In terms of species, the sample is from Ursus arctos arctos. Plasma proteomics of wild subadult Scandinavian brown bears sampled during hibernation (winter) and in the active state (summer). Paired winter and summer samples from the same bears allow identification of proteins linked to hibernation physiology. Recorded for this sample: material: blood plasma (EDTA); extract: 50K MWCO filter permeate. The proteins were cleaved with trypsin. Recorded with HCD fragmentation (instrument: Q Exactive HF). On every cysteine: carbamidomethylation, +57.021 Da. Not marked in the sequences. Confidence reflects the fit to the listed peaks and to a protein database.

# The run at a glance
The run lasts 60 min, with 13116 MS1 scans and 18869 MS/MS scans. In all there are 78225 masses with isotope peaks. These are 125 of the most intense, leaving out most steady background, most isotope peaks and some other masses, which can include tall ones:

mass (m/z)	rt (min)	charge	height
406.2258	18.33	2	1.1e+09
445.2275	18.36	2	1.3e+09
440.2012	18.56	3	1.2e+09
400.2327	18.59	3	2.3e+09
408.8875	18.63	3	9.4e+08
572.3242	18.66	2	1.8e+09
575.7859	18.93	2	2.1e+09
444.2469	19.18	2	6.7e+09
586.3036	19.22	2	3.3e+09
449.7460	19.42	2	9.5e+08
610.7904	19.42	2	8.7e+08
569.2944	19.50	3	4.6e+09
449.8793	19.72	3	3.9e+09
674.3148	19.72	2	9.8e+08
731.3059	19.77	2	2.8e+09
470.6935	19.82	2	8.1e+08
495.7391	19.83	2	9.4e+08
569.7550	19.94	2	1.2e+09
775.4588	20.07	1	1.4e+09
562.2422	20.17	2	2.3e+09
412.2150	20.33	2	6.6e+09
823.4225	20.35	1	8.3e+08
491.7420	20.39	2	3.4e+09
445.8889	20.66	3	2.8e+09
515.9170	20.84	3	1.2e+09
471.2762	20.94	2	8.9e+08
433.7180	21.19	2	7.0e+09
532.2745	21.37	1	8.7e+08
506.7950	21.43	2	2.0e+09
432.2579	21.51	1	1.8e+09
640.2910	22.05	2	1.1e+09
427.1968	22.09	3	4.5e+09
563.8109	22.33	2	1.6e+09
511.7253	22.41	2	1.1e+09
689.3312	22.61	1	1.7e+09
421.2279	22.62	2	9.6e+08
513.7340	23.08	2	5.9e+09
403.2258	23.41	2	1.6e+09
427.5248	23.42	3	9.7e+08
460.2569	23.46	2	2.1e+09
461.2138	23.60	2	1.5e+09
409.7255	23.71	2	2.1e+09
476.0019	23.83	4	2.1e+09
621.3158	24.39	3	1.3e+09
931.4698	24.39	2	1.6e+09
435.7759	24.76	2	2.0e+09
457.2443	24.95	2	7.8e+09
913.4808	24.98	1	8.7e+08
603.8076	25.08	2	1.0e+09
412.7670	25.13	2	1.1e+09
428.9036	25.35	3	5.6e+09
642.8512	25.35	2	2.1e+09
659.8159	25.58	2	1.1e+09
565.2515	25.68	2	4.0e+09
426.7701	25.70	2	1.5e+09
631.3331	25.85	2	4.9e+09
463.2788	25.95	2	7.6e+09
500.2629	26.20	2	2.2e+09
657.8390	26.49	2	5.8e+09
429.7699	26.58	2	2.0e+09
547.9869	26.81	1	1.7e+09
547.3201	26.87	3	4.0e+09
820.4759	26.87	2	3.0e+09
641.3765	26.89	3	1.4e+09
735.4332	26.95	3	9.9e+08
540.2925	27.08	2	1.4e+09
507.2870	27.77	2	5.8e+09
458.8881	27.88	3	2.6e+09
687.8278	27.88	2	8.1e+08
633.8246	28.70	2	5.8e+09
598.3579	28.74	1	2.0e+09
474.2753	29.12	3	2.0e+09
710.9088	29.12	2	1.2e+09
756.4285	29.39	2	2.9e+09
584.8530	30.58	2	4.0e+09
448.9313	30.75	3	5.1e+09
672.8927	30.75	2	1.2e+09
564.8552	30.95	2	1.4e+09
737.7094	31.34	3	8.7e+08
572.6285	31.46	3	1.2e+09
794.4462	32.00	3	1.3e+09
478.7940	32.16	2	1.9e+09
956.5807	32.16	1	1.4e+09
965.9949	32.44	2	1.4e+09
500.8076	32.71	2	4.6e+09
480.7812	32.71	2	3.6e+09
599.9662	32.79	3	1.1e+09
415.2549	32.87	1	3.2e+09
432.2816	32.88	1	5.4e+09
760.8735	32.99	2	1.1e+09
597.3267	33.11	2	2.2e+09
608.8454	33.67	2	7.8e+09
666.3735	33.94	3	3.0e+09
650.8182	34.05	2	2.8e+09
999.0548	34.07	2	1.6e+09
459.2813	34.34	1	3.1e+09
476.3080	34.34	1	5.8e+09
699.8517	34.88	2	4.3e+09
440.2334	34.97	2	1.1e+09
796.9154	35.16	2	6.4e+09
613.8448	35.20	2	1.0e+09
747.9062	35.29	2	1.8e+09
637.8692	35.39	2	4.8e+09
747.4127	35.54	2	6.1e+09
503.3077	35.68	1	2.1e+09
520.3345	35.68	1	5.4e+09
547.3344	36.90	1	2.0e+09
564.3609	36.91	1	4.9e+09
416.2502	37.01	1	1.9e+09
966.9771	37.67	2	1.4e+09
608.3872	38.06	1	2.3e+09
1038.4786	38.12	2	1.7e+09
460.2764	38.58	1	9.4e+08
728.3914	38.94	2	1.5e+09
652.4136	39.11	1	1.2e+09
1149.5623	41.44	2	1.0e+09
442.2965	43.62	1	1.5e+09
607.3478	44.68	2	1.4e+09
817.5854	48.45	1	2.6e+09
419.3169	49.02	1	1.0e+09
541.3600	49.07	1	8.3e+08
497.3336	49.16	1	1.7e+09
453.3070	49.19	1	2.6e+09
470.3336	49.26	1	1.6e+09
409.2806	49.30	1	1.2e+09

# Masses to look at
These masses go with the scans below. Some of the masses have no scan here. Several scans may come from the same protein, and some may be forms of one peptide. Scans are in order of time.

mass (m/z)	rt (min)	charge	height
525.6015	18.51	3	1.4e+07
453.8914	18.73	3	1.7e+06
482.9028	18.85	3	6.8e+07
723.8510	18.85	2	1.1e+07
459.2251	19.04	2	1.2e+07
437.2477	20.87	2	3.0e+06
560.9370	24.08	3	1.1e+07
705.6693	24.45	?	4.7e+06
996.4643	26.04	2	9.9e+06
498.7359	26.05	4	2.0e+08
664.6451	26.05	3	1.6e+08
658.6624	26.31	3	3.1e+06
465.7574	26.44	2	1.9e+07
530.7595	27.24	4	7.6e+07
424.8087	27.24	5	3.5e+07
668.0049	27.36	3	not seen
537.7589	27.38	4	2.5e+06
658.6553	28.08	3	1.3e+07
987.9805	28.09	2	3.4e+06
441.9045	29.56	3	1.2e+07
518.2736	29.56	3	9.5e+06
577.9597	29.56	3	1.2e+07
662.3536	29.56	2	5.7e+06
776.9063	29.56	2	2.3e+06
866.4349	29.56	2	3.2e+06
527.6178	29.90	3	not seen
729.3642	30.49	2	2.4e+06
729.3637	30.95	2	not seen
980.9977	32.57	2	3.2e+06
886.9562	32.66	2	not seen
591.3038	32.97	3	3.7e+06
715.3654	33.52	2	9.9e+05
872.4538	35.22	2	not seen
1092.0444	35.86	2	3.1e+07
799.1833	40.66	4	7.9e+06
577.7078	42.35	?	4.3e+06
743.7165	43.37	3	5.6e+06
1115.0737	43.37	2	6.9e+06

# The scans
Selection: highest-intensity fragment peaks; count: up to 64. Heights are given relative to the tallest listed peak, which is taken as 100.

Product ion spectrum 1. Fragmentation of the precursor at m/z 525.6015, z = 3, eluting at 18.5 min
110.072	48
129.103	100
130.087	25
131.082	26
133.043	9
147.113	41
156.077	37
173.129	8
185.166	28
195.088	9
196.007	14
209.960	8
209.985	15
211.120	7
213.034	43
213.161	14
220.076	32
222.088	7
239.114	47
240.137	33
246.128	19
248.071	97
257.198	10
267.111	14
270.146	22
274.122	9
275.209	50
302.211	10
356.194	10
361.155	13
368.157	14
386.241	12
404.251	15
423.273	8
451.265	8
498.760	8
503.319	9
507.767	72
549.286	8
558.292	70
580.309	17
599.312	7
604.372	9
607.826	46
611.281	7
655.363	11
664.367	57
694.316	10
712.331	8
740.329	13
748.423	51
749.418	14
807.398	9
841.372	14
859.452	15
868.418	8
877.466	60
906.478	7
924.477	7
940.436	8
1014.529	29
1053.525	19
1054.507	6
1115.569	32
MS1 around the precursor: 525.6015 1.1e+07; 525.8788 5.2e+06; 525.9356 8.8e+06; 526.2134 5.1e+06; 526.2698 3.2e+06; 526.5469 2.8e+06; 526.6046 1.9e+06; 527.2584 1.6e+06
Matches:
1) SCLVTHEGSTVEKK (99%)
Annotation: 110.072 is imm(H); 129.103 is y1-H2O; 130.087 is y1-NH3; 133.043 is imm(C(cam)); 147.113 is y1; 185.166 is LV-CO internal; 211.120 is TH-CO internal; 213.161 is LV internal; 220.076 is a2; 239.114 is TH internal; 246.128 is CL-CO internal; 248.071 is b2; 257.198 is y2-H2O; 267.111 is HE internal; 274.122 is CL internal; 275.209 is y2; 361.155 is b3; 368.157 is THE internal; 386.241 is y3-H2O; 404.251 is y3; 451.265 is LVTH internal; 498.760 is y9-H2O++; 503.319 is y4; 507.767 is y9++; 549.286 is y10-H2O++; 558.292 is y10++; 599.312 is y11-NH3++; 604.372 is y5; 607.826 is y11++; 655.363 is y12-H2O++; 664.367 is y12++; 748.423 is y7; 859.452 is y8-H2O; 877.466 is y8; 1014.529 is y9; 1115.569 is y10

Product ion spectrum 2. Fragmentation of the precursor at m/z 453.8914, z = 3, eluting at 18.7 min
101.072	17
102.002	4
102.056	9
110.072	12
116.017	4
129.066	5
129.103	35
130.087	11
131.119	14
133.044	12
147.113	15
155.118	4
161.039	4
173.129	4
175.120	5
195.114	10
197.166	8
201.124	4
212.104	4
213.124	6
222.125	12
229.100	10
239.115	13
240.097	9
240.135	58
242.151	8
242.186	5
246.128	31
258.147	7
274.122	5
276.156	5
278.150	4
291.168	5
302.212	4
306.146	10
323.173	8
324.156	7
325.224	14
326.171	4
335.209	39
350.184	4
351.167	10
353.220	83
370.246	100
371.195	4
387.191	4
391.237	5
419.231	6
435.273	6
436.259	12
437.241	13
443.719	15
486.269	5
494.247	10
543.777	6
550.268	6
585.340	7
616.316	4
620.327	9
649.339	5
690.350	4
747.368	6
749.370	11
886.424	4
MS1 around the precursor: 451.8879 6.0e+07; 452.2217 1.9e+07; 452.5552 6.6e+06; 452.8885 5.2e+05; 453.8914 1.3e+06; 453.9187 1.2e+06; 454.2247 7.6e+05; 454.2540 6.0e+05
Matches:
1) CLVTHEGSTVEK (99%)
Annotation: 102.056 is imm(E); 110.072 is imm(H); 129.103 is y1-H2O; 130.087 is y1-NH3; 133.044 is a1; 147.113 is y1; 246.128 is a2; 258.147 is y2-H2O; 274.122 is b2; 276.156 is y2; 443.719 is y8++; 494.247 is y9++; 543.777 is y10++; 620.327 is y6; 749.370 is y7; 886.424 is y8

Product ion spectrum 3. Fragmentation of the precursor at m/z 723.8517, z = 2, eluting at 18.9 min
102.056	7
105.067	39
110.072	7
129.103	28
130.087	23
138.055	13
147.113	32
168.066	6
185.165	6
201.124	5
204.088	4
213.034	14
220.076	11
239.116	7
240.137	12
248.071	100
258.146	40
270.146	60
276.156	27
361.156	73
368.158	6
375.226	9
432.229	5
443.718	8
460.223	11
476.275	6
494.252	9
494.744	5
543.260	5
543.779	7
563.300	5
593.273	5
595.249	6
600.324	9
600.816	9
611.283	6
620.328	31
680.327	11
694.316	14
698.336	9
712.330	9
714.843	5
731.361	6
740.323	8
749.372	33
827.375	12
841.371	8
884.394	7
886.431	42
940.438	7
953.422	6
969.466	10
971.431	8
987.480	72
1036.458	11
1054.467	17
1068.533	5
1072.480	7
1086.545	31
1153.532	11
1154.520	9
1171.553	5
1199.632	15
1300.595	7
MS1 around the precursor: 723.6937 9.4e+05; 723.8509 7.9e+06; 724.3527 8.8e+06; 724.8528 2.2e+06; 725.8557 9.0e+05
Against scan 2, this peptide measures about 87.04 Da heavier. Shared peaks include that scan's y1, y2, y6, y7, y8, y8++ and y10++. Shifted by that mass: that scan's b2 to 361.156 (b3 here).
Matches:
1) SCLVTHEGSTVEK (99%)
Annotation: 102.056 is imm(E); 110.072 is imm(H); 129.103 is y1-H2O; 130.087 is y1-NH3; 147.113 is y1; 201.124 is VT internal; 220.076 is a2; 239.116 is TH internal; 248.071 is b2; 258.146 is y2-H2O; 276.156 is y2; 361.156 is b3; 368.158 is THE internal; 375.226 is y3; 432.229 is a4; 443.718 is y8++; 460.223 is b4; 476.275 is y4; 543.260 is b5-H2O; 543.779 is y10++; 563.300 is y5; 600.324 is y11++; 620.328 is y6; 680.327 is y12++; 698.336 is b6; 714.843 is parent-H2O++; 731.361 is y7-H2O; 749.372 is y7; 827.375 is b7; 884.394 is b8; 886.431 is y8; 953.422 is b9-H2O; 969.466 is y9-H2O; 971.431 is b9; 987.480 is y9; 1054.467 is b10-H2O; 1068.533 is y10-H2O; 1072.480 is b10; 1086.545 is y10; 1153.532 is b11-H2O; 1171.553 is b11; 1199.632 is y11; 1300.595 is b12

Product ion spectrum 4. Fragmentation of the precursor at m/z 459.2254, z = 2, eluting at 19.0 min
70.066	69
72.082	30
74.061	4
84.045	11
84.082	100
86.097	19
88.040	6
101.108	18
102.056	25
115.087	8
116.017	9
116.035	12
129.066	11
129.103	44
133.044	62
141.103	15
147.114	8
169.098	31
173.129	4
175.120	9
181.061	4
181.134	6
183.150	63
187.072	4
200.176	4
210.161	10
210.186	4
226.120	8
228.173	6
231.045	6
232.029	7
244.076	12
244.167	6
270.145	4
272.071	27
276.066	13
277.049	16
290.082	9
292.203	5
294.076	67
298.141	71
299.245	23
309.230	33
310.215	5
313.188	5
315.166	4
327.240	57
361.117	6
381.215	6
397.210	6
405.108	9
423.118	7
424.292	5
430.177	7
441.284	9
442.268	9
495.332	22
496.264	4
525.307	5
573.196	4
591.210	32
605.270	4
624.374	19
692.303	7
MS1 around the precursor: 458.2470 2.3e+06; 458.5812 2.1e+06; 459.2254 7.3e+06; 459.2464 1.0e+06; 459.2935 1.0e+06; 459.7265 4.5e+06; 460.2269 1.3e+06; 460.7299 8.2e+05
Matches:
1) KVVPAECS[+27.9949] (90%)
Annotation: 70.066 is imm(P); 72.082 is imm(V); 84.045 is imm(E-H2O); 84.082 is imm(K-NH3); 101.108 is a1; 102.056 is imm(E); 116.035 is y1-H2O; 133.044 is imm(C(cam)); 200.176 is a2; 210.161 is b2-H2O; 228.173 is b2; 276.066 is y2-H2O; 294.076 is y2; 298.141 is PAE internal; 299.245 is a3; 309.230 is b3-H2O; 310.215 is b3-NH3; 327.240 is b3; 361.117 is AEC internal; 397.210 is VPAE internal; 405.108 is y3-H2O; 423.118 is y3; 424.292 is b4; 495.332 is b5; 573.196 is y5-H2O; 591.210 is y5; 624.374 is b6

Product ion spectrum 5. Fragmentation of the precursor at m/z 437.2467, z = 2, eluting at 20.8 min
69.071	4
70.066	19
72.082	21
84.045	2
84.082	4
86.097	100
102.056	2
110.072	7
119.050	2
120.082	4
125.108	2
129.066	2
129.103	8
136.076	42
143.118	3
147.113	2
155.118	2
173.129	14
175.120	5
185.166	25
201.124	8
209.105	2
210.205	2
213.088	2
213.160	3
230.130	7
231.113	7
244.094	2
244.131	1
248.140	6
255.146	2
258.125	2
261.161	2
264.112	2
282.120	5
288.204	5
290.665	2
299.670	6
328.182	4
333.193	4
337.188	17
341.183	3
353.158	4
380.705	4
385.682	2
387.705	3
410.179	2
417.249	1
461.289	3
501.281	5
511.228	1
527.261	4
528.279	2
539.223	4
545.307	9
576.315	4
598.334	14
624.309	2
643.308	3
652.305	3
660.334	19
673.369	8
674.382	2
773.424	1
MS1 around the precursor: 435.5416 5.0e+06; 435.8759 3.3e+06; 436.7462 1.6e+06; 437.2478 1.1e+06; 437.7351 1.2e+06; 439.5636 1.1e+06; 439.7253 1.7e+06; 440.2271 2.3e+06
Matches:
1) LSPDKWK (85%)
Annotation: 70.066 is imm(P); 84.082 is imm(K-NH3); 86.097 is imm(L/I); 129.103 is y1-H2O; 147.113 is y1; 173.129 is a2; 201.124 is b2; 213.088 is PD internal; 244.131 is DK internal; 328.182 is y5-H2O++; 333.193 is y2; 337.188 is y5++; 341.183 is PDK internal; 380.705 is y6++; 461.289 is y3; 527.261 is PDKW internal; 576.315 is y4; 673.369 is y5

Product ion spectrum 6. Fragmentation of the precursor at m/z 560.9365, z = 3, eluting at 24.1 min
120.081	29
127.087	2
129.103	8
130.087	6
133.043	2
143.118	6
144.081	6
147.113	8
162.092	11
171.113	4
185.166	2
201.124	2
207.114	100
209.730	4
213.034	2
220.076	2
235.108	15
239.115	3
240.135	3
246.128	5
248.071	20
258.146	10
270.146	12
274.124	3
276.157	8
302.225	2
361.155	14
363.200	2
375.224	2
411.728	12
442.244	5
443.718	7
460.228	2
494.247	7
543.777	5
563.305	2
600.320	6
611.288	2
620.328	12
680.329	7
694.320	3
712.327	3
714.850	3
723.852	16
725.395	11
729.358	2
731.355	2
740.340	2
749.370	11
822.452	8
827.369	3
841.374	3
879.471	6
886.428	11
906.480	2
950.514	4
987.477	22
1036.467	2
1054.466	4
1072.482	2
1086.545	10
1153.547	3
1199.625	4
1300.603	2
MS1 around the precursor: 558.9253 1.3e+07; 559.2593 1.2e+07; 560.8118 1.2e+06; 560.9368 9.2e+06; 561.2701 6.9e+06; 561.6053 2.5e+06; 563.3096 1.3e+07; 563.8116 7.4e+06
Relative to scan 3, the neutral mass is about 234.10 Da heavier. The peaks in common include that scan's y8, y8++, y9, y10, y10++, y11, y11++ and y12++. Moved by the same mass: that scan's b4 to 694.320 (b6 here).
Matches:
1) SFSCLVTHEGSTVEK (99%)
Annotation: 120.081 is imm(F); 129.103 is y1-H2O; 130.087 is y1-NH3; 133.043 is imm(C(cam)); 147.113 is y1; 201.124 is VT internal; 207.114 is a2; 220.076 is SC-CO internal; 235.108 is b2; 239.115 is TH internal; 246.128 is CL-CO internal; 248.071 is SC internal; 258.146 is y2-H2O; 274.124 is CL internal; 276.157 is y2; 361.155 is SCL internal; 375.224 is y3; 443.718 is y8++; 494.247 is y9++; 543.777 is y10++; 563.305 is y5; 600.320 is y11++; 620.328 is y6; 680.329 is y12++; 694.320 is b6; 714.850 is y13-H2O++; 723.852 is y13++; 731.355 is y7-H2O; 749.370 is y7; 886.428 is y8; 987.477 is y9; 1086.545 is y10; 1199.625 is y11

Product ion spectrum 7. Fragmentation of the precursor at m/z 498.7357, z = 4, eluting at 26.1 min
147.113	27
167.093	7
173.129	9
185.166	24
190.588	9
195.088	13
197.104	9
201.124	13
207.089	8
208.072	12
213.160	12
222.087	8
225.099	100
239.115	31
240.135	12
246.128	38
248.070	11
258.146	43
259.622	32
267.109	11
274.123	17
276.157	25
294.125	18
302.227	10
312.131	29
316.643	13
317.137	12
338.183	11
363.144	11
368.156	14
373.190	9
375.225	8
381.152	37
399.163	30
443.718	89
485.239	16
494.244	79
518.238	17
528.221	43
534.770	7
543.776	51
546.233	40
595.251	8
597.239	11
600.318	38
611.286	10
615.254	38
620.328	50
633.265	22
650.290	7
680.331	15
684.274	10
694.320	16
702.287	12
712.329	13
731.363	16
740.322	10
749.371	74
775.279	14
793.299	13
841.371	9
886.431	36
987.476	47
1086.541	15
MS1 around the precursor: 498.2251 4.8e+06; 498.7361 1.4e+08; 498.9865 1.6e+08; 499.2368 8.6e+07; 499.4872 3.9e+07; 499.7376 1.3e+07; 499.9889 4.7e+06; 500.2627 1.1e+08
Compared with scan 6, this peptide measures about 311.13 Da heavier. Shared peaks include that scan's y8, y8++, y9, y9++, y10, y10++, y11++ and y12++. Moved by the same mass: that scan's b2 to 546.233 (b5 here).
Matches:
1) SHSSFSCLVTHEGSTVEK (99%)
Annotation: 147.113 is y1; 173.129 is VT-CO internal; 185.166 is LV-CO internal; 197.104 is a2; 201.124 is VT internal; 207.089 is b2-H2O; 213.160 is LV internal; 225.099 is b2; 239.115 is TH internal; 246.128 is CL-CO internal; 248.070 is SC internal; 258.146 is y2-H2O; 267.109 is HE internal; 274.123 is CL internal; 276.157 is y2; 312.131 is b3; 317.137 is b6++; 338.183 is VTH internal; 368.156 is THE internal; 373.190 is CLV internal; 375.225 is y3; 381.152 is b4-H2O; 399.163 is b4; 443.718 is y8++; 485.239 is y9-H2O++; 494.244 is y9++; 518.238 is a5; 528.221 is b5-H2O; 534.770 is y10-H2O++; 543.776 is y10++; 546.233 is b5; 600.318 is y11++; 615.254 is b6-H2O; 620.328 is y6; 633.265 is b6; 680.331 is y12++; 731.363 is y7-H2O; 749.371 is y7; 775.279 is b7-H2O; 793.299 is b7; 886.431 is y8; 987.476 is y9; 1086.541 is y10

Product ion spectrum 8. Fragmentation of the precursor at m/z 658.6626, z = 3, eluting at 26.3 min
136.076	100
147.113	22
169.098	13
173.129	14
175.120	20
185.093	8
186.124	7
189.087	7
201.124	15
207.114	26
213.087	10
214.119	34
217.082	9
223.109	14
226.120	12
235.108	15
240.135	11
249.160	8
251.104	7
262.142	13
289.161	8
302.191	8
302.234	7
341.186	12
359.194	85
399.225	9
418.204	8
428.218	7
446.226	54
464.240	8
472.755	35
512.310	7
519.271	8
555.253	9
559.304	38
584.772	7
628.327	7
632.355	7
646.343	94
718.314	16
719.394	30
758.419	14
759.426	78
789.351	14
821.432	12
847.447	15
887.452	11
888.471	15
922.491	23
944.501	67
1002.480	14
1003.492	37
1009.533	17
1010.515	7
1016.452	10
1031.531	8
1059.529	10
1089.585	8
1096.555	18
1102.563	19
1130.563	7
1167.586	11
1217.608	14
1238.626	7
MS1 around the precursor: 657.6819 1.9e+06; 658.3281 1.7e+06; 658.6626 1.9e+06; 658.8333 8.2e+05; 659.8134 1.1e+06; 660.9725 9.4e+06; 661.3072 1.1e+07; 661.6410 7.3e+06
Matches:
1) QSNNKYAASSYLSLSPDK selected as M+1 (98%)
Annotation: 136.076 is imm(Y); 147.113 is y1; 173.129 is LS-CO internal; 185.093 is SP internal; 201.124 is LS internal; 207.114 is YA-CO internal; 213.087 is PD internal; 223.109 is SY-CO internal; 235.108 is YA internal; 251.104 is SY internal; 262.142 is y2; 341.186 is y3-H2O; 359.194 is y3; 428.218 is y4-H2O; 446.226 is y4; 555.253 is b5-NH3; 559.304 is y5; 628.327 is y6-H2O; 646.343 is y6; 718.314 is b6-NH3; 759.426 is y7; 789.351 is b7-NH3; 922.491 is y8; 1009.533 is y9; 1096.555 is y10; 1167.586 is y11; 1238.626 is y12

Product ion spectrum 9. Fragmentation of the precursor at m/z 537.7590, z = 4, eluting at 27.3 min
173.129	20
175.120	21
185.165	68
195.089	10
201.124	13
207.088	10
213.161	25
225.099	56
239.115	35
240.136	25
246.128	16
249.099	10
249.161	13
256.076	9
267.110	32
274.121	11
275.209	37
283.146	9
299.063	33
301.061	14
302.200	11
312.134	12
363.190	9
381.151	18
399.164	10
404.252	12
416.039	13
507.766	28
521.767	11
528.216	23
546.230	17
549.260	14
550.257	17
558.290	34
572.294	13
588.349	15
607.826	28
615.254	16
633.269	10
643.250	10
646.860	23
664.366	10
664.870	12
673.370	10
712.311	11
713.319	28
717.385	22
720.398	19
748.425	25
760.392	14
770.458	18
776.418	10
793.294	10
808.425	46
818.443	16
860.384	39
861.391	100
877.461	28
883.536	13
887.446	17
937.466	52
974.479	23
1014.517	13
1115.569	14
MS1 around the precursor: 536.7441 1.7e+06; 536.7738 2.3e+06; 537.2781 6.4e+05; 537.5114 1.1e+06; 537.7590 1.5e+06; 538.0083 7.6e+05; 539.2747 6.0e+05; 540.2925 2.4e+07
Matches: no peptide assigned

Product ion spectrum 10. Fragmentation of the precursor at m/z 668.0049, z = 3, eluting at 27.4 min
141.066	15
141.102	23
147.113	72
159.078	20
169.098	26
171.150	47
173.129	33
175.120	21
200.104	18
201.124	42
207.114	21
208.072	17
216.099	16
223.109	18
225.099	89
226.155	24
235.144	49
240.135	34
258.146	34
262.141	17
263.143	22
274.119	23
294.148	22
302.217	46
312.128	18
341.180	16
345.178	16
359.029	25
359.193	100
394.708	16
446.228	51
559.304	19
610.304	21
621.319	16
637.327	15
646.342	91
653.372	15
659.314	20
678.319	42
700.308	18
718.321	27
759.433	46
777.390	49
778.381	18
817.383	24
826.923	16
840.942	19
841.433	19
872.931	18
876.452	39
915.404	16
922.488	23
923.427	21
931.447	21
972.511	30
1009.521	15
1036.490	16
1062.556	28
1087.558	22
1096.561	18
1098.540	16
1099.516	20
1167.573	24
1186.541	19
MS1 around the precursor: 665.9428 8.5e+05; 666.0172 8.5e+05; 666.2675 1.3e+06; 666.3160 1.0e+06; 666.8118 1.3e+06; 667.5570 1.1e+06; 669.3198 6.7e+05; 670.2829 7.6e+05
Matches:
1) QSNNKYVASSYLSLSPDK selected as M+1 (98%)
Annotation: 147.113 is y1; 216.099 is b2; 240.135 is VAS-H2O internal; 258.146 is VAS internal; 262.141 is y2; 312.128 is b3-H2O; 341.180 is y3-H2O; 345.178 is VASS internal; 359.193 is y3; 446.228 is y4; 559.304 is y5; 646.342 is y6; 718.321 is b6-NH3; 759.433 is y7; 778.381 is b14++; 817.383 is b7-NH3; 922.488 is y8; 1009.521 is y9; 1096.561 is y10

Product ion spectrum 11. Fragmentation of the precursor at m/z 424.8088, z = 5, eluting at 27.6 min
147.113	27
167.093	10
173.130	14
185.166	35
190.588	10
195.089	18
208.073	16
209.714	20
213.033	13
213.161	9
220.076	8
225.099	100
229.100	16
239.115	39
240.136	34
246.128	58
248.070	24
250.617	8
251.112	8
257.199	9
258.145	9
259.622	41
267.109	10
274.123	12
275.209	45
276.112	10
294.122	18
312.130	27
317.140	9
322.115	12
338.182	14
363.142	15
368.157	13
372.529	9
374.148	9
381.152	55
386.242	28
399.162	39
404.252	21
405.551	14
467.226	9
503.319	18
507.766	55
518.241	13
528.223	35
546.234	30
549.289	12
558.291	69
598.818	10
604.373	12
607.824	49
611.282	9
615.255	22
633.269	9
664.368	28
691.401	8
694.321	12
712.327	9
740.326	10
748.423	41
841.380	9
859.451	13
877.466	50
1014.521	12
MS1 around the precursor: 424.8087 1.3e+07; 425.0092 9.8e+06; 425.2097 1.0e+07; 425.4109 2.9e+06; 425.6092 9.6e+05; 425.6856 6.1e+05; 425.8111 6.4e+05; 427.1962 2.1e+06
Relative to scan 7, the neutral mass is about 128.09 Da heavier. Shared peaks include that scan's b2, b3, b4, b5, b6, b6++ and y1. Moved by the same mass: that scan's y2 to 404.252 (y3 here), y3 to 503.319 (y4 here), y6 to 748.423 (y7 here), y7 to 877.466 (y8 here), y8 to 1014.521 (y9 here).
Matches:
1) SHSSFSCLVTHEGSTVEKK (99%)
Annotation: 147.113 is y1; 185.166 is LV-CO internal; 213.161 is LV internal; 220.076 is SC-CO internal; 225.099 is b2; 239.115 is TH internal; 240.136 is EK-H2O internal; 246.128 is CL-CO internal; 248.070 is SC internal; 257.199 is y2-H2O; 258.145 is EK internal; 267.109 is HE internal; 274.123 is CL internal; 275.209 is y2; 294.122 is b3-H2O; 312.130 is b3; 317.140 is b6++; 338.182 is VTH internal; 368.157 is THE internal; 372.529 is y10+++; 381.152 is b4-H2O; 386.242 is y3-H2O; 399.162 is b4; 404.252 is y3; 405.551 is y11+++; 467.226 is VTHE internal; 503.319 is y4; 507.766 is y9++; 518.241 is a5; 528.223 is b5-H2O; 546.234 is b5; 549.289 is y10-H2O++; 558.291 is y10++; 598.818 is y11-H2O++; 604.373 is y5; 607.824 is y11++; 615.255 is b6-H2O; 633.269 is b6; 664.368 is y12++; 691.401 is y6; 748.423 is y7; 859.451 is y8-H2O; 877.466 is y8; 1014.521 is y9

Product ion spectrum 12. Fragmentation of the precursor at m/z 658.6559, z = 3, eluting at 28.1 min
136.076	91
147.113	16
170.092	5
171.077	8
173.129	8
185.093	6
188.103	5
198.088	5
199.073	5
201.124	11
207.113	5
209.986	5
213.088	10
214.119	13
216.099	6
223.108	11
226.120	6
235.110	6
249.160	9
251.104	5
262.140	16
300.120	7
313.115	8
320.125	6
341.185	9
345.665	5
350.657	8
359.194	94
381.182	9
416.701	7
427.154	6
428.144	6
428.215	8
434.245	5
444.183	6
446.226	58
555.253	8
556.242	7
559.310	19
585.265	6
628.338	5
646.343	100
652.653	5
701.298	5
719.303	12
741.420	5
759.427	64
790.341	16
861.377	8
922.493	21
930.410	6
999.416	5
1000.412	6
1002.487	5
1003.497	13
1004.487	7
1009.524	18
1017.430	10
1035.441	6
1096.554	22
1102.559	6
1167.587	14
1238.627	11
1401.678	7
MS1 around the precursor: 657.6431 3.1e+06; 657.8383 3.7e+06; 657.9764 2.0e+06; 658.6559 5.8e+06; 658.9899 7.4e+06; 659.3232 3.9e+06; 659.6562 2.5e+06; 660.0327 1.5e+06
Matches:
1) QSNN[+0.9840]KYAASSYLSLSPDK (40%)
2) QSN[+0.9840]NKYAASSYLSLSPDK (35%)
The peaks do not settle the modification site.
Annotation under the best match: 136.076 is imm(Y); 147.113 is y1; 173.129 is LS-CO internal; 185.093 is SP internal; 188.103 is a2; 198.088 is b2-H2O; 199.073 is b2-NH3; 201.124 is LS internal; 207.113 is YA-CO internal; 213.088 is PD internal; 216.099 is b2; 223.108 is SY-CO internal; 235.110 is YA internal; 251.104 is SY internal; 262.140 is y2; 300.120 is SPD internal; 313.115 is b3-NH3; 341.185 is y3-H2O; 359.194 is y3; 427.154 is b4-H2O; 428.144 is b4-NH3; 428.215 is y4-H2O; 434.245 is KYAA internal; 446.226 is y4; 555.253 is b5-H2O; 556.242 is b5-NH3; 559.310 is y5; 628.338 is y6-H2O; 646.343 is y6; 652.653 is parent-H2O+++; 719.303 is b6-NH3; 741.420 is y7-H2O; 759.427 is y7; 790.341 is b7-NH3; 861.377 is b8-NH3; 922.493 is y8; 1009.524 is y9; 1035.441 is b10-NH3; 1096.554 is y10; 1167.587 is y11; 1238.627 is y12

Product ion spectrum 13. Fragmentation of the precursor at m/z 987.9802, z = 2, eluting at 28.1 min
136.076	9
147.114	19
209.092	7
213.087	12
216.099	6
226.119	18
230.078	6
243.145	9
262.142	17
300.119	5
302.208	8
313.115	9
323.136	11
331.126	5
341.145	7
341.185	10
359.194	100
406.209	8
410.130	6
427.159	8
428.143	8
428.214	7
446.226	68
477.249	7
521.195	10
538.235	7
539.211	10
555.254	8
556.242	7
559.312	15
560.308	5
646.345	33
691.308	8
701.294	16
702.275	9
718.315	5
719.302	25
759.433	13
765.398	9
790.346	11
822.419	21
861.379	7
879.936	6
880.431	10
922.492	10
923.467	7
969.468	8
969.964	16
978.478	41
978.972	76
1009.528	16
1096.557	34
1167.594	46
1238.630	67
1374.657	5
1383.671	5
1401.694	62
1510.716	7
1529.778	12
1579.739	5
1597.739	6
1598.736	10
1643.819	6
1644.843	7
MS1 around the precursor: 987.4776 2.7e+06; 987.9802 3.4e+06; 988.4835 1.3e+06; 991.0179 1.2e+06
Matches:
1) QSN[+0.9840]NKYAASSYLSLSPDK selected as M+1 (90%)
Annotation: 136.076 is imm(Y); 147.114 is y1; 213.087 is PD internal; 216.099 is b2; 230.078 is N[+0.9840]N internal; 243.145 is NK internal; 262.142 is y2; 300.119 is SPD internal; 313.115 is b3-H2O; 331.126 is b3; 341.185 is y3-H2O; 359.194 is y3; 406.209 is NKY internal; 427.159 is b4-H2O; 428.143 is b4-NH3; 428.214 is y4-H2O; 446.226 is y4; 477.249 is NKYA internal; 555.254 is b5-H2O; 556.242 is b5-NH3; 559.312 is y5; 646.345 is y6; 718.315 is b6-H2O; 719.302 is b6-NH3; 759.433 is y7; 765.398 is y14++; 790.346 is b7-NH3; 822.419 is y15++; 861.379 is b8-NH3; 879.936 is y16++; 880.431 is y16++ iso1; 922.492 is y8; 978.478 is parent-H2O++; 978.972 is parent-NH3++; 1009.528 is y9; 1096.557 is y10; 1167.594 is y11; 1238.630 is y12; 1383.671 is y13-H2O; 1401.694 is y13; 1510.716 is b14-H2O; 1529.778 is y14; 1597.739 is b15-H2O; 1598.736 is b15-NH3; 1643.819 is y15

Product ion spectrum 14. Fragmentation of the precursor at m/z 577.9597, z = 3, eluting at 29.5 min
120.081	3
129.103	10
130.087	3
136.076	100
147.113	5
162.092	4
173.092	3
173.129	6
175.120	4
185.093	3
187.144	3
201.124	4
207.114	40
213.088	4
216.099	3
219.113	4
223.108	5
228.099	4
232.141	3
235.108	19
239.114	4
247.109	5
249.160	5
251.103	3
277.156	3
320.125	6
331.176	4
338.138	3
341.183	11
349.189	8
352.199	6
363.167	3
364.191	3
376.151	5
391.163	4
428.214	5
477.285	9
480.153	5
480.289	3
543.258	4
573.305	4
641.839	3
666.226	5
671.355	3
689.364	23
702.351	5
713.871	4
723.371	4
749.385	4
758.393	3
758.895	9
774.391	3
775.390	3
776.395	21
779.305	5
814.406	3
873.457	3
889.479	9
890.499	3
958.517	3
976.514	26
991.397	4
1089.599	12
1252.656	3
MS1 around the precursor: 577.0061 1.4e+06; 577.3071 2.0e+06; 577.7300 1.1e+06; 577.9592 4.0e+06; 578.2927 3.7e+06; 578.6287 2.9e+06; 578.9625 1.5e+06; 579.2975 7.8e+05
Matches:
1) YAASSYLSLSPDKW[+15.9949]K (90%)
Annotation: 129.103 is y1-H2O; 130.087 is y1-NH3; 136.076 is imm(Y); 147.113 is y1; 173.129 is LS-CO internal; 185.093 is SP internal; 201.124 is LS internal; 207.114 is a2; 213.088 is PD internal; 223.108 is SY-CO internal; 235.108 is b2; 249.160 is YL-CO internal; 251.103 is SY internal; 277.156 is YL internal; 320.125 is SSY-H2O internal; 331.176 is y2-H2O; 338.138 is SSY internal; 341.183 is PDK internal; 349.189 is y2; 428.214 is SPDK internal; 477.285 is y3; 543.258 is PDKW[+15.9949] internal; 671.355 is y5-H2O; 689.364 is y5; 713.871 is y12++; 749.385 is y13++; 758.393 is y6-H2O; 776.395 is y6; 889.479 is y7; 976.514 is y8; 1089.599 is y9; 1252.656 is y10

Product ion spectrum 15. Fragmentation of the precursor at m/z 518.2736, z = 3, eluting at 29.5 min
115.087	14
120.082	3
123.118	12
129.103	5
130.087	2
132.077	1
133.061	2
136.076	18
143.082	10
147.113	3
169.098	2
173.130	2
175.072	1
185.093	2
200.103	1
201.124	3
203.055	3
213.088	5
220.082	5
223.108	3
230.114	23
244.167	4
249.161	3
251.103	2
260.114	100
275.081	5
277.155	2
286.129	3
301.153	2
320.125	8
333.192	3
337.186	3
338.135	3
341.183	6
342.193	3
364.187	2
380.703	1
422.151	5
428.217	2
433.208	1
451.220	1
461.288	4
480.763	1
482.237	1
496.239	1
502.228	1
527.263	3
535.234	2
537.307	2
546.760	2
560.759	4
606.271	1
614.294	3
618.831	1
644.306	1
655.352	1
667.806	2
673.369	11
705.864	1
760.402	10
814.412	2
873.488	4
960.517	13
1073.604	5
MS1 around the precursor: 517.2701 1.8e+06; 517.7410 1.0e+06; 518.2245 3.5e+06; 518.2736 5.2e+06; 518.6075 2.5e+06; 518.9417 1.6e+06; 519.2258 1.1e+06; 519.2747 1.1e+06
Compared with scan 5, the neutral mass is about 679.32 Da heavier. Shared peaks include that scan's y1, y2, y3, y5, y5++ and y6++.
Matches:
1) AASSYLSLSPDKWK (99%)
Annotation: 115.087 is a2; 129.103 is y1-H2O; 130.087 is y1-NH3; 136.076 is imm(Y); 143.082 is b2; 147.113 is y1; 230.114 is b3; 320.125 is SSY-H2O internal; 333.192 is y2; 337.186 is y5++; 338.135 is SSY internal; 341.183 is PDK internal; 364.187 is SYL internal; 380.703 is y6++; 428.217 is SPDK internal; 451.220 is SSYL internal; 461.288 is y3; 480.763 is y8++; 527.263 is PDKW internal; 537.307 is y9++; 618.831 is y10++; 655.352 is y5-H2O; 673.369 is y5; 705.864 is y12++; 760.402 is y6; 873.488 is y7; 960.517 is y8; 1073.604 is y9

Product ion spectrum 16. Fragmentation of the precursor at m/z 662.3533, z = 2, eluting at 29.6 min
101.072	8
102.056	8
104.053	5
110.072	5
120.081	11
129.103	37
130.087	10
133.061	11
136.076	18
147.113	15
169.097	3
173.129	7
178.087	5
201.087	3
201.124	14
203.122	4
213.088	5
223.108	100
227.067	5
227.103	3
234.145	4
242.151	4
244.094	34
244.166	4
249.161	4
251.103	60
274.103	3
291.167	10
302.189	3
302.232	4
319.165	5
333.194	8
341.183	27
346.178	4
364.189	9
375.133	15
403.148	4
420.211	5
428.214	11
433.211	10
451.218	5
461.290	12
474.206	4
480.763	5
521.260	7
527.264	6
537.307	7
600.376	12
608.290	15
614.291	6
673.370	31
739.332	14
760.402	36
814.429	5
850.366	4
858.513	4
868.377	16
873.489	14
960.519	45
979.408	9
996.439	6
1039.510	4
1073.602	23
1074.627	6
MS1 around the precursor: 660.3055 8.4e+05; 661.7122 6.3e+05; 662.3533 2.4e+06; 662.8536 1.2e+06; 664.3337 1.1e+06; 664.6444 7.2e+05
Against scan 15, the neutral mass is about 229.11 Da lighter. The two peak together, so the shorter may have broken off the longer in the ion source. The peaks in common include scan 15's y3, y5, y6, y7, y8, y8++, y9 and y9++.
Matches:
1) SYLSLSPDKWK (99%)
Annotation: 129.103 is y1-H2O; 130.087 is y1-NH3; 136.076 is imm(Y); 147.113 is y1; 173.129 is LS-CO internal; 201.124 is LS internal; 213.088 is PD internal; 223.108 is a2; 251.103 is b2; 333.194 is y2; 341.183 is PDK internal; 346.178 is b3-H2O; 364.189 is b3; 428.214 is SPDK internal; 433.211 is b4-H2O; 451.218 is b4; 461.290 is y3; 480.763 is y8++; 527.264 is PDKW internal; 537.307 is y9++; 673.370 is y5; 760.402 is y6; 873.489 is y7; 960.519 is y8; 1073.602 is y9

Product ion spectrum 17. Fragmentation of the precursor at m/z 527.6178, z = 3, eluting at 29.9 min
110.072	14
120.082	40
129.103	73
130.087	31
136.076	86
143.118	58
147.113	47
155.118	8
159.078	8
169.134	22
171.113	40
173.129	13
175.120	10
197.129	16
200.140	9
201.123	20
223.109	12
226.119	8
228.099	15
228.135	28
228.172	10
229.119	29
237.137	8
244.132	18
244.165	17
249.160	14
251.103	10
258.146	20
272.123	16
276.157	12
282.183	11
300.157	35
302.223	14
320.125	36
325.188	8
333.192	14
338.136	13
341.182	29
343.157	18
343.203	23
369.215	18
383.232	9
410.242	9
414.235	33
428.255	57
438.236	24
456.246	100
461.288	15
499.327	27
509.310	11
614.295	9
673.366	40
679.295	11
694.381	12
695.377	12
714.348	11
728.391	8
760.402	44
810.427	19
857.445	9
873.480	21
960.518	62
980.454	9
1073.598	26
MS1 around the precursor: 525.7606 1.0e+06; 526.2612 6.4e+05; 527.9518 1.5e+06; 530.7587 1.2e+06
Compared with scan 16, this peptide measures about 257.14 Da heavier. Shared peaks include scan 16's y1, y2, y3, y5, y6, y7, y8 and y9.
Matches:
1) VASSYLSLSPDKWK (99%)
Annotation: 129.103 is y1-H2O; 130.087 is y1-NH3; 136.076 is imm(Y); 143.118 is a2; 147.113 is y1; 171.113 is b2; 258.146 is b3; 320.125 is SSY-H2O internal; 333.192 is y2; 338.136 is SSY internal; 341.182 is PDK internal; 461.288 is y3; 673.366 is y5; 760.402 is y6; 873.480 is y7; 960.518 is y8; 1073.598 is y9

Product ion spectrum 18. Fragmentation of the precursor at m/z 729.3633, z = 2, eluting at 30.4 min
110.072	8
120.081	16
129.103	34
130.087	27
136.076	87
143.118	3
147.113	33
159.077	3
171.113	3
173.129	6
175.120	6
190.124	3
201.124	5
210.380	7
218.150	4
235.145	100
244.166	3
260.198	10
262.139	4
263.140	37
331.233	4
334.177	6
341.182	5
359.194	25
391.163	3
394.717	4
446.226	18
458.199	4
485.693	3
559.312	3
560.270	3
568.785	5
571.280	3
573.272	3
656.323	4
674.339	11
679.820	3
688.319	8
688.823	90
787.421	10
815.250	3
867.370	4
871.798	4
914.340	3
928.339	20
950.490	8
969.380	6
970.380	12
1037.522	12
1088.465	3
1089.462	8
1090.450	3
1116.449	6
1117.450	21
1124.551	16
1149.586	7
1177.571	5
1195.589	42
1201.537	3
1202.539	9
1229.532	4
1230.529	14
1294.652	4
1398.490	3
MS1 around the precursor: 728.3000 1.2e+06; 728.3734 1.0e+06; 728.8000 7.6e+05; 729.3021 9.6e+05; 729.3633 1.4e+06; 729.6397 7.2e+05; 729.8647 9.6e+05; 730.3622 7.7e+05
Matches:
1) YVASSYLS[+27.9949]LSPDK (90%)
Annotation: 129.103 is y1-H2O; 130.087 is y1-NH3; 136.076 is imm(Y); 143.118 is VA-CO internal; 147.113 is y1; 159.077 is AS internal; 171.113 is VA internal; 173.129 is LS-CO internal; 201.124 is LS internal; 235.145 is a2; 262.139 is y2; 263.140 is b2; 334.177 is b3; 341.182 is y3-H2O; 359.194 is y3; 446.226 is y4; 559.312 is y5; 656.323 is y6-H2O; 674.339 is y6; 787.421 is y7; 950.490 is y8; 1037.522 is y9; 1124.551 is y10; 1177.571 is y11-H2O; 1195.589 is y11; 1294.652 is y12

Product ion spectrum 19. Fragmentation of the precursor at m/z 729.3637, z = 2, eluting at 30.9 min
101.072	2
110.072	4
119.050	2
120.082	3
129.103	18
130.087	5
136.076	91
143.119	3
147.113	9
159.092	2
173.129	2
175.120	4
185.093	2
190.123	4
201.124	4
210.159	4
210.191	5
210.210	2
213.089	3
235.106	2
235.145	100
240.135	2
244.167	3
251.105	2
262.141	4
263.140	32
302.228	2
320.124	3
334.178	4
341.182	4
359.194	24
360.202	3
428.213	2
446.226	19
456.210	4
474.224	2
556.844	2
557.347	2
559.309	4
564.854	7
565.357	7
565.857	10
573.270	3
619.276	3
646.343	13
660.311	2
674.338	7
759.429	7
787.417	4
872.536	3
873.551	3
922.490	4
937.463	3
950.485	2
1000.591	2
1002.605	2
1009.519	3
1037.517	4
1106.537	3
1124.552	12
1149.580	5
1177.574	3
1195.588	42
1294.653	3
The same precursor as scan 18. A modification may sit on another residue here, which would move the fragments between the two sites. Recurring here: scan 18's y2, y3, y4, y5, y9, y10, y11 and y12.
Matches:
1) YVASS[+27.9949]YLSLSPDK (65%)
2) YVAS[+27.9949]SYLSLSPDK (15%)
3) YVASSYLS[+27.9949]LSPDK (10%)
The peaks do not settle the modification site.
Annotation under the best match: 129.103 is y1-H2O; 130.087 is y1-NH3; 136.076 is imm(Y); 147.113 is y1; 173.129 is LS-CO internal; 185.093 is SP internal; 201.124 is LS internal; 213.089 is PD internal; 235.145 is a2; 262.141 is y2; 263.140 is b2; 334.178 is b3; 341.182 is y3-H2O; 359.194 is y3; 428.213 is y4-H2O; 446.226 is y4; 559.309 is y5; 646.343 is y6; 759.429 is y7; 922.490 is y8; 1037.517 is y9; 1106.537 is y10-H2O; 1124.552 is y10; 1177.574 is y11-H2O; 1195.588 is y11; 1294.653 is y12

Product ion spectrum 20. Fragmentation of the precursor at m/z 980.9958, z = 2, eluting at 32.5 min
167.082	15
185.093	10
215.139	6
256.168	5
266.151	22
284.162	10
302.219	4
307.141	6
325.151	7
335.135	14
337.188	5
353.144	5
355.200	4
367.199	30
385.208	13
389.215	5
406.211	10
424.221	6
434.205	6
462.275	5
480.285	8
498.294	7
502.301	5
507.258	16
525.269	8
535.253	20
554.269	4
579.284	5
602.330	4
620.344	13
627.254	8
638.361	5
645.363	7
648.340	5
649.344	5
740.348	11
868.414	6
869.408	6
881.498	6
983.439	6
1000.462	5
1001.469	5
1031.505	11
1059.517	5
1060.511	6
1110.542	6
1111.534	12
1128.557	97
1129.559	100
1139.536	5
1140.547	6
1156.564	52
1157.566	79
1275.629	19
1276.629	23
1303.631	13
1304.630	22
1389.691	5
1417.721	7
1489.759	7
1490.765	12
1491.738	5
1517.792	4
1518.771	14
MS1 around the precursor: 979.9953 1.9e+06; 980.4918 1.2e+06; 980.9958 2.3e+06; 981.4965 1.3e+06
Matches:
1) STPSVTLFPPSSEELGANK (80%)
2) STPVSTLFPPSSEELGANK (10%)
The peaks leave doubt about the order of one residue pair.
Annotation under the best match: 266.151 is PSV-H2O internal; 284.162 is PSV internal; 385.208 is TPSV internal; 389.215 is y4; 498.294 is PSVTL internal; 502.301 is y5; 645.363 is PSVTLF internal; 1031.505 is y10; 1110.542 is y11-H2O; 1111.534 is y11-NH3; 1128.557 is y11; 1129.559 is y11 iso1; 1275.629 is y12; 1276.629 is y12 iso1; 1489.759 is y14; 1490.765 is y14 iso1

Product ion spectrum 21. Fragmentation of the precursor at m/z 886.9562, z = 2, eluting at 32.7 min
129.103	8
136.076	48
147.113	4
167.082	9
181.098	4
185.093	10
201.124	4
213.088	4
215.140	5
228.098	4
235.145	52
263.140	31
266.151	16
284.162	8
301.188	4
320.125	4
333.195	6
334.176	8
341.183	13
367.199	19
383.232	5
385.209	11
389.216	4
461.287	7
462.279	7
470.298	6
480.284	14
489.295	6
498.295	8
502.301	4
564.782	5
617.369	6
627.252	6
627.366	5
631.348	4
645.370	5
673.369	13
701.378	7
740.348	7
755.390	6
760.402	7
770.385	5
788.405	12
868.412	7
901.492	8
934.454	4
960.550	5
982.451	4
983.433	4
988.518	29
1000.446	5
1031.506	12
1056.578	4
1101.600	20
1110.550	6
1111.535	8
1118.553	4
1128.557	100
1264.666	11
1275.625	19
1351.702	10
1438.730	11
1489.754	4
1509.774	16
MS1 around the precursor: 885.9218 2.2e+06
Matches:
1) PSVTLFPPSSEELGANK (99%)
Annotation: 129.103 is y1-H2O; 147.113 is y1; 167.082 is b2-H2O; 185.093 is b2; 266.151 is b3-H2O; 284.162 is b3; 367.199 is b4-H2O; 385.209 is b4; 389.216 is y4; 470.298 is a5; 480.284 is b5-H2O; 498.295 is b5; 502.301 is y5; 564.782 is y11++; 617.369 is a6; 631.348 is y6; 645.370 is b6; 934.454 is y9; 1031.506 is y10; 1110.550 is y11-H2O; 1111.535 is y11-NH3; 1128.557 is y11; 1275.625 is y12; 1489.754 is y14

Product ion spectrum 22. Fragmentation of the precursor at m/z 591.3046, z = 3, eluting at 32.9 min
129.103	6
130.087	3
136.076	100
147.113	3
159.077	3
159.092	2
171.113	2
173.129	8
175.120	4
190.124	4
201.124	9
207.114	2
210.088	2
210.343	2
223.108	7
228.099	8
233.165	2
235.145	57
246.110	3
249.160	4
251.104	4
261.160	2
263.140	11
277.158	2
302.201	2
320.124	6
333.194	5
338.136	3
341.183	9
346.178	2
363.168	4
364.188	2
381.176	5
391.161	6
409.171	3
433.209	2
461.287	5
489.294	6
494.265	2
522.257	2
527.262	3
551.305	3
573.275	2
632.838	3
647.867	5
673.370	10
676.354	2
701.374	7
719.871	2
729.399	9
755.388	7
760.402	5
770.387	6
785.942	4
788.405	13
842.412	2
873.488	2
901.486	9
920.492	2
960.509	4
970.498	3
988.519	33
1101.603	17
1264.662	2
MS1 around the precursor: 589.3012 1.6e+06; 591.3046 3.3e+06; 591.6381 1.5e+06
Against scan 18, the neutral mass is about 314.18 Da heavier. Shared peaks include that scan's b2 and y1. Shifted by that mass: scan 18's y3 to 673.370 (y5 here), y6 to 988.519 (y8 here), y7 to 1101.603 (y9 here), y8 to 1264.662 (y10 here).
Matches:
1) YVASSYLSLS[+27.9949]PDKWK (85%)
Annotation: 129.103 is y1-H2O; 130.087 is y1-NH3; 136.076 is imm(Y); 147.113 is y1; 159.077 is AS internal; 159.092 is imm(W); 171.113 is VA internal; 173.129 is LS-CO internal; 201.124 is LS internal; 223.108 is SY-CO internal; 228.099 is ASS-H2O internal; 235.145 is a2; 246.110 is ASS internal; 249.160 is YL-CO internal; 251.104 is SY internal; 263.140 is b2; 277.158 is YL internal; 320.124 is SSY-H2O internal; 333.194 is y2; 338.136 is SSY internal; 341.183 is PDK internal; 346.178 is SYL-H2O internal; 364.188 is SYL internal; 461.287 is y3; 527.262 is PDKW internal; 551.305 is y9++; 632.838 is y10++; 673.370 is y5; 676.354 is y11++; 719.871 is y12++; 755.388 is y13++; 770.387 is y6-H2O; 788.405 is y6; 901.486 is y7; 970.498 is y8-H2O; 988.519 is y8; 1101.603 is y9; 1264.662 is y10

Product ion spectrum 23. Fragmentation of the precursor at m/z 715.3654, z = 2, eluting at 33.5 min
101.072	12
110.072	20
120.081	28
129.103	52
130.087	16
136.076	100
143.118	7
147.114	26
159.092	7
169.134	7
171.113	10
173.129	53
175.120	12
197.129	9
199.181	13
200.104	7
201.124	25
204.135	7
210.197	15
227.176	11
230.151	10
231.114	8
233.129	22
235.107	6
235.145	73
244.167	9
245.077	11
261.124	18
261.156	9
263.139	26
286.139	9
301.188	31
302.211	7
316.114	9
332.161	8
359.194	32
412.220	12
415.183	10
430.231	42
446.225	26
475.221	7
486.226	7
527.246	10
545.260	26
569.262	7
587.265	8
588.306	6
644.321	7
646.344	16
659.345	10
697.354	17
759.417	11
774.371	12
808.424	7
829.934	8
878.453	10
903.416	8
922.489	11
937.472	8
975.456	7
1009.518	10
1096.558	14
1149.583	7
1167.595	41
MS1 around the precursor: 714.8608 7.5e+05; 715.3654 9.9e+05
Compared with scan 18, this peptide measures about 28.00 Da lighter. The peaks in common include that scan's b2, y1, y3 and y4. Moved by the same mass: scan 18's y6 to 646.344, y7 to 759.417, y8 to 922.489, y9 to 1009.518, y10 to 1096.558.
Matches:
1) YVASSYLSLSPDK (99%)
Annotation: 129.103 is y1-H2O; 130.087 is y1-NH3; 136.076 is imm(Y); 147.114 is y1; 235.145 is a2; 263.139 is b2; 359.194 is y3; 446.225 is y4; 646.344 is y6; 759.417 is y7; 922.489 is y8; 1009.518 is y9; 1096.558 is y10; 1149.583 is y11-H2O; 1167.595 is y11

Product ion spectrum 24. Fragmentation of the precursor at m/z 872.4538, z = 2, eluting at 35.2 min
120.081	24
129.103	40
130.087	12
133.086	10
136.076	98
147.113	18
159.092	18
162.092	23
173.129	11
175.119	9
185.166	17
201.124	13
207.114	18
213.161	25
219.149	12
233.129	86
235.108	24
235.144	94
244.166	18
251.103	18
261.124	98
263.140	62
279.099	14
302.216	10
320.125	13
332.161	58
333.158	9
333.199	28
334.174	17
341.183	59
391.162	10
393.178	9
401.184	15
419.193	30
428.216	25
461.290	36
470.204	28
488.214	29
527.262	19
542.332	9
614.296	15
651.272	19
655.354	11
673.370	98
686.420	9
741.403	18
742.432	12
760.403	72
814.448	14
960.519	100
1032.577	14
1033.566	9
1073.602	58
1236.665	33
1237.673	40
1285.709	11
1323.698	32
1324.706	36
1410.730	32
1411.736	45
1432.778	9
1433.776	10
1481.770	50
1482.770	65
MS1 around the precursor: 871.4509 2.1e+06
Relative to scan 22, the neutral mass is about 28.00 Da lighter. Recurring here: scan 22's b2, y1, y3 and y5. Moved by the same mass: scan 22's y6 to 760.403, y8 to 960.519, y9 to 1073.602, y10 to 1236.665.
Matches:
1) YVASSYLSLSPDKWK (99%)
Annotation: 129.103 is y1-H2O; 130.087 is y1-NH3; 136.076 is imm(Y); 147.113 is y1; 159.092 is imm(W); 173.129 is LS-CO internal; 201.124 is LS internal; 235.144 is a2; 251.103 is SY internal; 263.140 is b2; 334.174 is b3; 341.183 is PDK internal; 428.216 is SPDK internal; 461.290 is y3; 527.262 is PDKW internal; 655.354 is y5-H2O; 673.370 is y5; 760.403 is y6; 960.519 is y8; 1073.602 is y9; 1236.665 is y10; 1237.673 is y10 iso1; 1323.698 is y11; 1324.706 is y11 iso1; 1410.730 is y12; 1411.736 is y12 iso1; 1481.770 is y13; 1482.770 is y13 iso1

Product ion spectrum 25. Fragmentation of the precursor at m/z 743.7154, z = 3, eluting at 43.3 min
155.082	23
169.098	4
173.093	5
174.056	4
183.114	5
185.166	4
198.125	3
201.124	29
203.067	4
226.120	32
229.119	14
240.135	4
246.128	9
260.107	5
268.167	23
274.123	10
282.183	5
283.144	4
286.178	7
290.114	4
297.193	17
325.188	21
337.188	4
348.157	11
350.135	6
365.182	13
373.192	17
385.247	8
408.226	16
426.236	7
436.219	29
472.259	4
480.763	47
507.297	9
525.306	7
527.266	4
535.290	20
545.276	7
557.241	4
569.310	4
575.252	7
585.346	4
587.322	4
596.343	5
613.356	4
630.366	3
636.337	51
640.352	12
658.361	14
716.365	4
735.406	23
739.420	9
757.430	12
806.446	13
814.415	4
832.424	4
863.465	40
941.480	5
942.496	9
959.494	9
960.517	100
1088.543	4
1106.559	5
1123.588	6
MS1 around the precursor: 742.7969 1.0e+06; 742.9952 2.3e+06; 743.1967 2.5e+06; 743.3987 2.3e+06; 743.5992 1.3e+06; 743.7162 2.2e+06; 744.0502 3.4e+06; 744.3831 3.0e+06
Matches:
1) ATLVCLVSDFYPGAVTVAW[+31.9898]K (90%)
Annotation: 155.082 is b2-H2O; 173.093 is b2; 183.114 is VT-H2O internal; 201.124 is VT internal; 203.067 is SD internal; 226.120 is PGA internal; 246.128 is CL-CO internal; 260.107 is VC internal; 268.167 is b3-H2O; 274.123 is CL internal; 286.178 is b3; 290.114 is AW[+31.9898] internal; 325.188 is PGAV internal; 348.157 is y2-NH3; 350.135 is SDF internal; 365.182 is y2; 373.192 is LVC internal; 385.247 is b4; 426.236 is PGAVT internal; 436.219 is y3; 472.259 is VCLV internal; 480.763 is y9++; 525.306 is PGAVTV internal; 527.266 is b5-H2O; 535.290 is y4; 545.276 is b5; 630.366 is a6; 636.337 is y5; 640.352 is b6-H2O; 658.361 is b6; 735.406 is y6; 739.420 is b7-H2O; 757.430 is b7; 806.446 is y7; 863.465 is y8; 941.480 is b9-H2O; 959.494 is b9; 960.517 is y9; 1088.543 is b10-H2O; 1106.559 is b10; 1123.588 is y10

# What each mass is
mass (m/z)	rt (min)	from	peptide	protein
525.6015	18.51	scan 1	SCLVTHEGSTVEKK	Ig-like domain-containing protein (A0A452QAK1)
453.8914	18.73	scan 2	CLVTHEGSTVEK	Ig-like domain-containing protein (A0A452QAK1)
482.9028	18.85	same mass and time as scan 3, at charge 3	SCLVTHEGSTVEK	Ig-like domain-containing protein (A0A452QAK1)
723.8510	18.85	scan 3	SCLVTHEGSTVEK	Ig-like domain-containing protein (A0A452QAK1)
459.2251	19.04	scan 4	KVVPAECS[+27.9949]	Ig-like domain-containing protein (A0A452QAK1)
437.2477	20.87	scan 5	LSPDKWK	Ig-like domain-containing protein (A0A452QAK1)
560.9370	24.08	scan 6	SFSCLVTHEGSTVEK	Ig-like domain-containing protein (A0A452QAK1)
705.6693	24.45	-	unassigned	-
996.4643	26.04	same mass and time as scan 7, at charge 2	SHSSFSCLVTHEGSTVEK	Ig-like domain-containing protein (A0A452QAK1)
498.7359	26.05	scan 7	SHSSFSCLVTHEGSTVEK	Ig-like domain-containing protein (A0A452QAK1)
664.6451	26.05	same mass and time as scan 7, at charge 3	SHSSFSCLVTHEGSTVEK	Ig-like domain-containing protein (A0A452QAK1)
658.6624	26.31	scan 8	QSNNKYAASSYLSLSPDK selected as M+1	Ig-like domain-containing protein (A0A452QAK1)
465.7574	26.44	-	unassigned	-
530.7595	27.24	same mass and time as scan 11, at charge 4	SHSSFSCLVTHEGSTVEKK	Ig-like domain-containing protein (A0A452QAK1)
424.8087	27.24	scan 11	SHSSFSCLVTHEGSTVEKK	Ig-like domain-containing protein (A0A452QAK1)
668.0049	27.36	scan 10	QSNNKYVASSYLSLSPDK selected as M+1	a variant or close relative of Ig-like domain-containing protein (A0A452QAK1)
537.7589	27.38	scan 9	unassigned	-
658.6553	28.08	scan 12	QSNN[+0.9840]KYAASSYLSLSPDK (only a guess)	Ig-like domain-containing protein (A0A452QAK1), if the peptide is right
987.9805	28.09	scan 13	QSN[+0.9840]NKYAASSYLSLSPDK selected as M+1	Ig-like domain-containing protein (A0A452QAK1)
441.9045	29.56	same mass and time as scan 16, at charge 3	SYLSLSPDKWK	Ig-like domain-containing protein (A0A452QAK1)
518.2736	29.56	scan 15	AASSYLSLSPDKWK	Ig-like domain-containing protein (A0A452QAK1)
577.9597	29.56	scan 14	YAASSYLSLSPDKW[+15.9949]K	Ig-like domain-containing protein (A0A452QAK1)
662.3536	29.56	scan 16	SYLSLSPDKWK	Ig-like domain-containing protein (A0A452QAK1)
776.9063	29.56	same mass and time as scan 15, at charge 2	AASSYLSLSPDKWK	Ig-like domain-containing protein (A0A452QAK1)
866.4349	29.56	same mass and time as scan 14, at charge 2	YAASSYLSLSPDKW[+15.9949]K	Ig-like domain-containing protein (A0A452QAK1)
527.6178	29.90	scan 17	VASSYLSLSPDKWK	a variant or close relative of Ig-like domain-containing protein (A0A452QAK1)
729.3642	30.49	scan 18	YVASSYLS[+27.9949]LSPDK	a variant or close relative of Ig-like domain-containing protein (A0A452QAK1)
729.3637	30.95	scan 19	YVASS[+27.9949]YLSLSPDK (site uncertain)	a variant or close relative of Ig-like domain-containing protein (A0A452QAK1)
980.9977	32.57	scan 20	STPSVTLFPPSSEELGANK (uncertain)	Ig-like domain-containing protein (A0A452QAK1), if the peptide is right
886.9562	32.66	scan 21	PSVTLFPPSSEELGANK	Ig-like domain-containing protein (A0A452QAK1)
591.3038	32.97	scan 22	YVASSYLSLS[+27.9949]PDKWK	a variant or close relative of Ig-like domain-containing protein (A0A452QAK1)
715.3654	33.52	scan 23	YVASSYLSLSPDK	a variant or close relative of Ig-like domain-containing protein (A0A452QAK1)
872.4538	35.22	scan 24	YVASSYLSLSPDKWK	a variant or close relative of Ig-like domain-containing protein (A0A452QAK1)
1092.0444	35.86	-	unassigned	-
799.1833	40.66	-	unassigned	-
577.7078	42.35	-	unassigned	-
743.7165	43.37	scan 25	ATLVCLVSDFYPGAVTVAW[+31.9898]K	Ig-like domain-containing protein (A0A452QAK1)
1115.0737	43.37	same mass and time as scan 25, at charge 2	ATLVCLVSDFYPGAVTVAW[+31.9898]K	Ig-like domain-containing protein (A0A452QAK1)

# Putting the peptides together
- Scans 1, 2, 3, 4, 5, 6, 7, 8, 10, 11, 13, 14, 15, 16, 17, 18, 19, 21, 22, 23, 24 and 25: 18 peptides of Ig-like domain-containing protein (A0A452QAK1, Ursus americanus) or of its close relatives. Scans 12 and 20 may belong here too.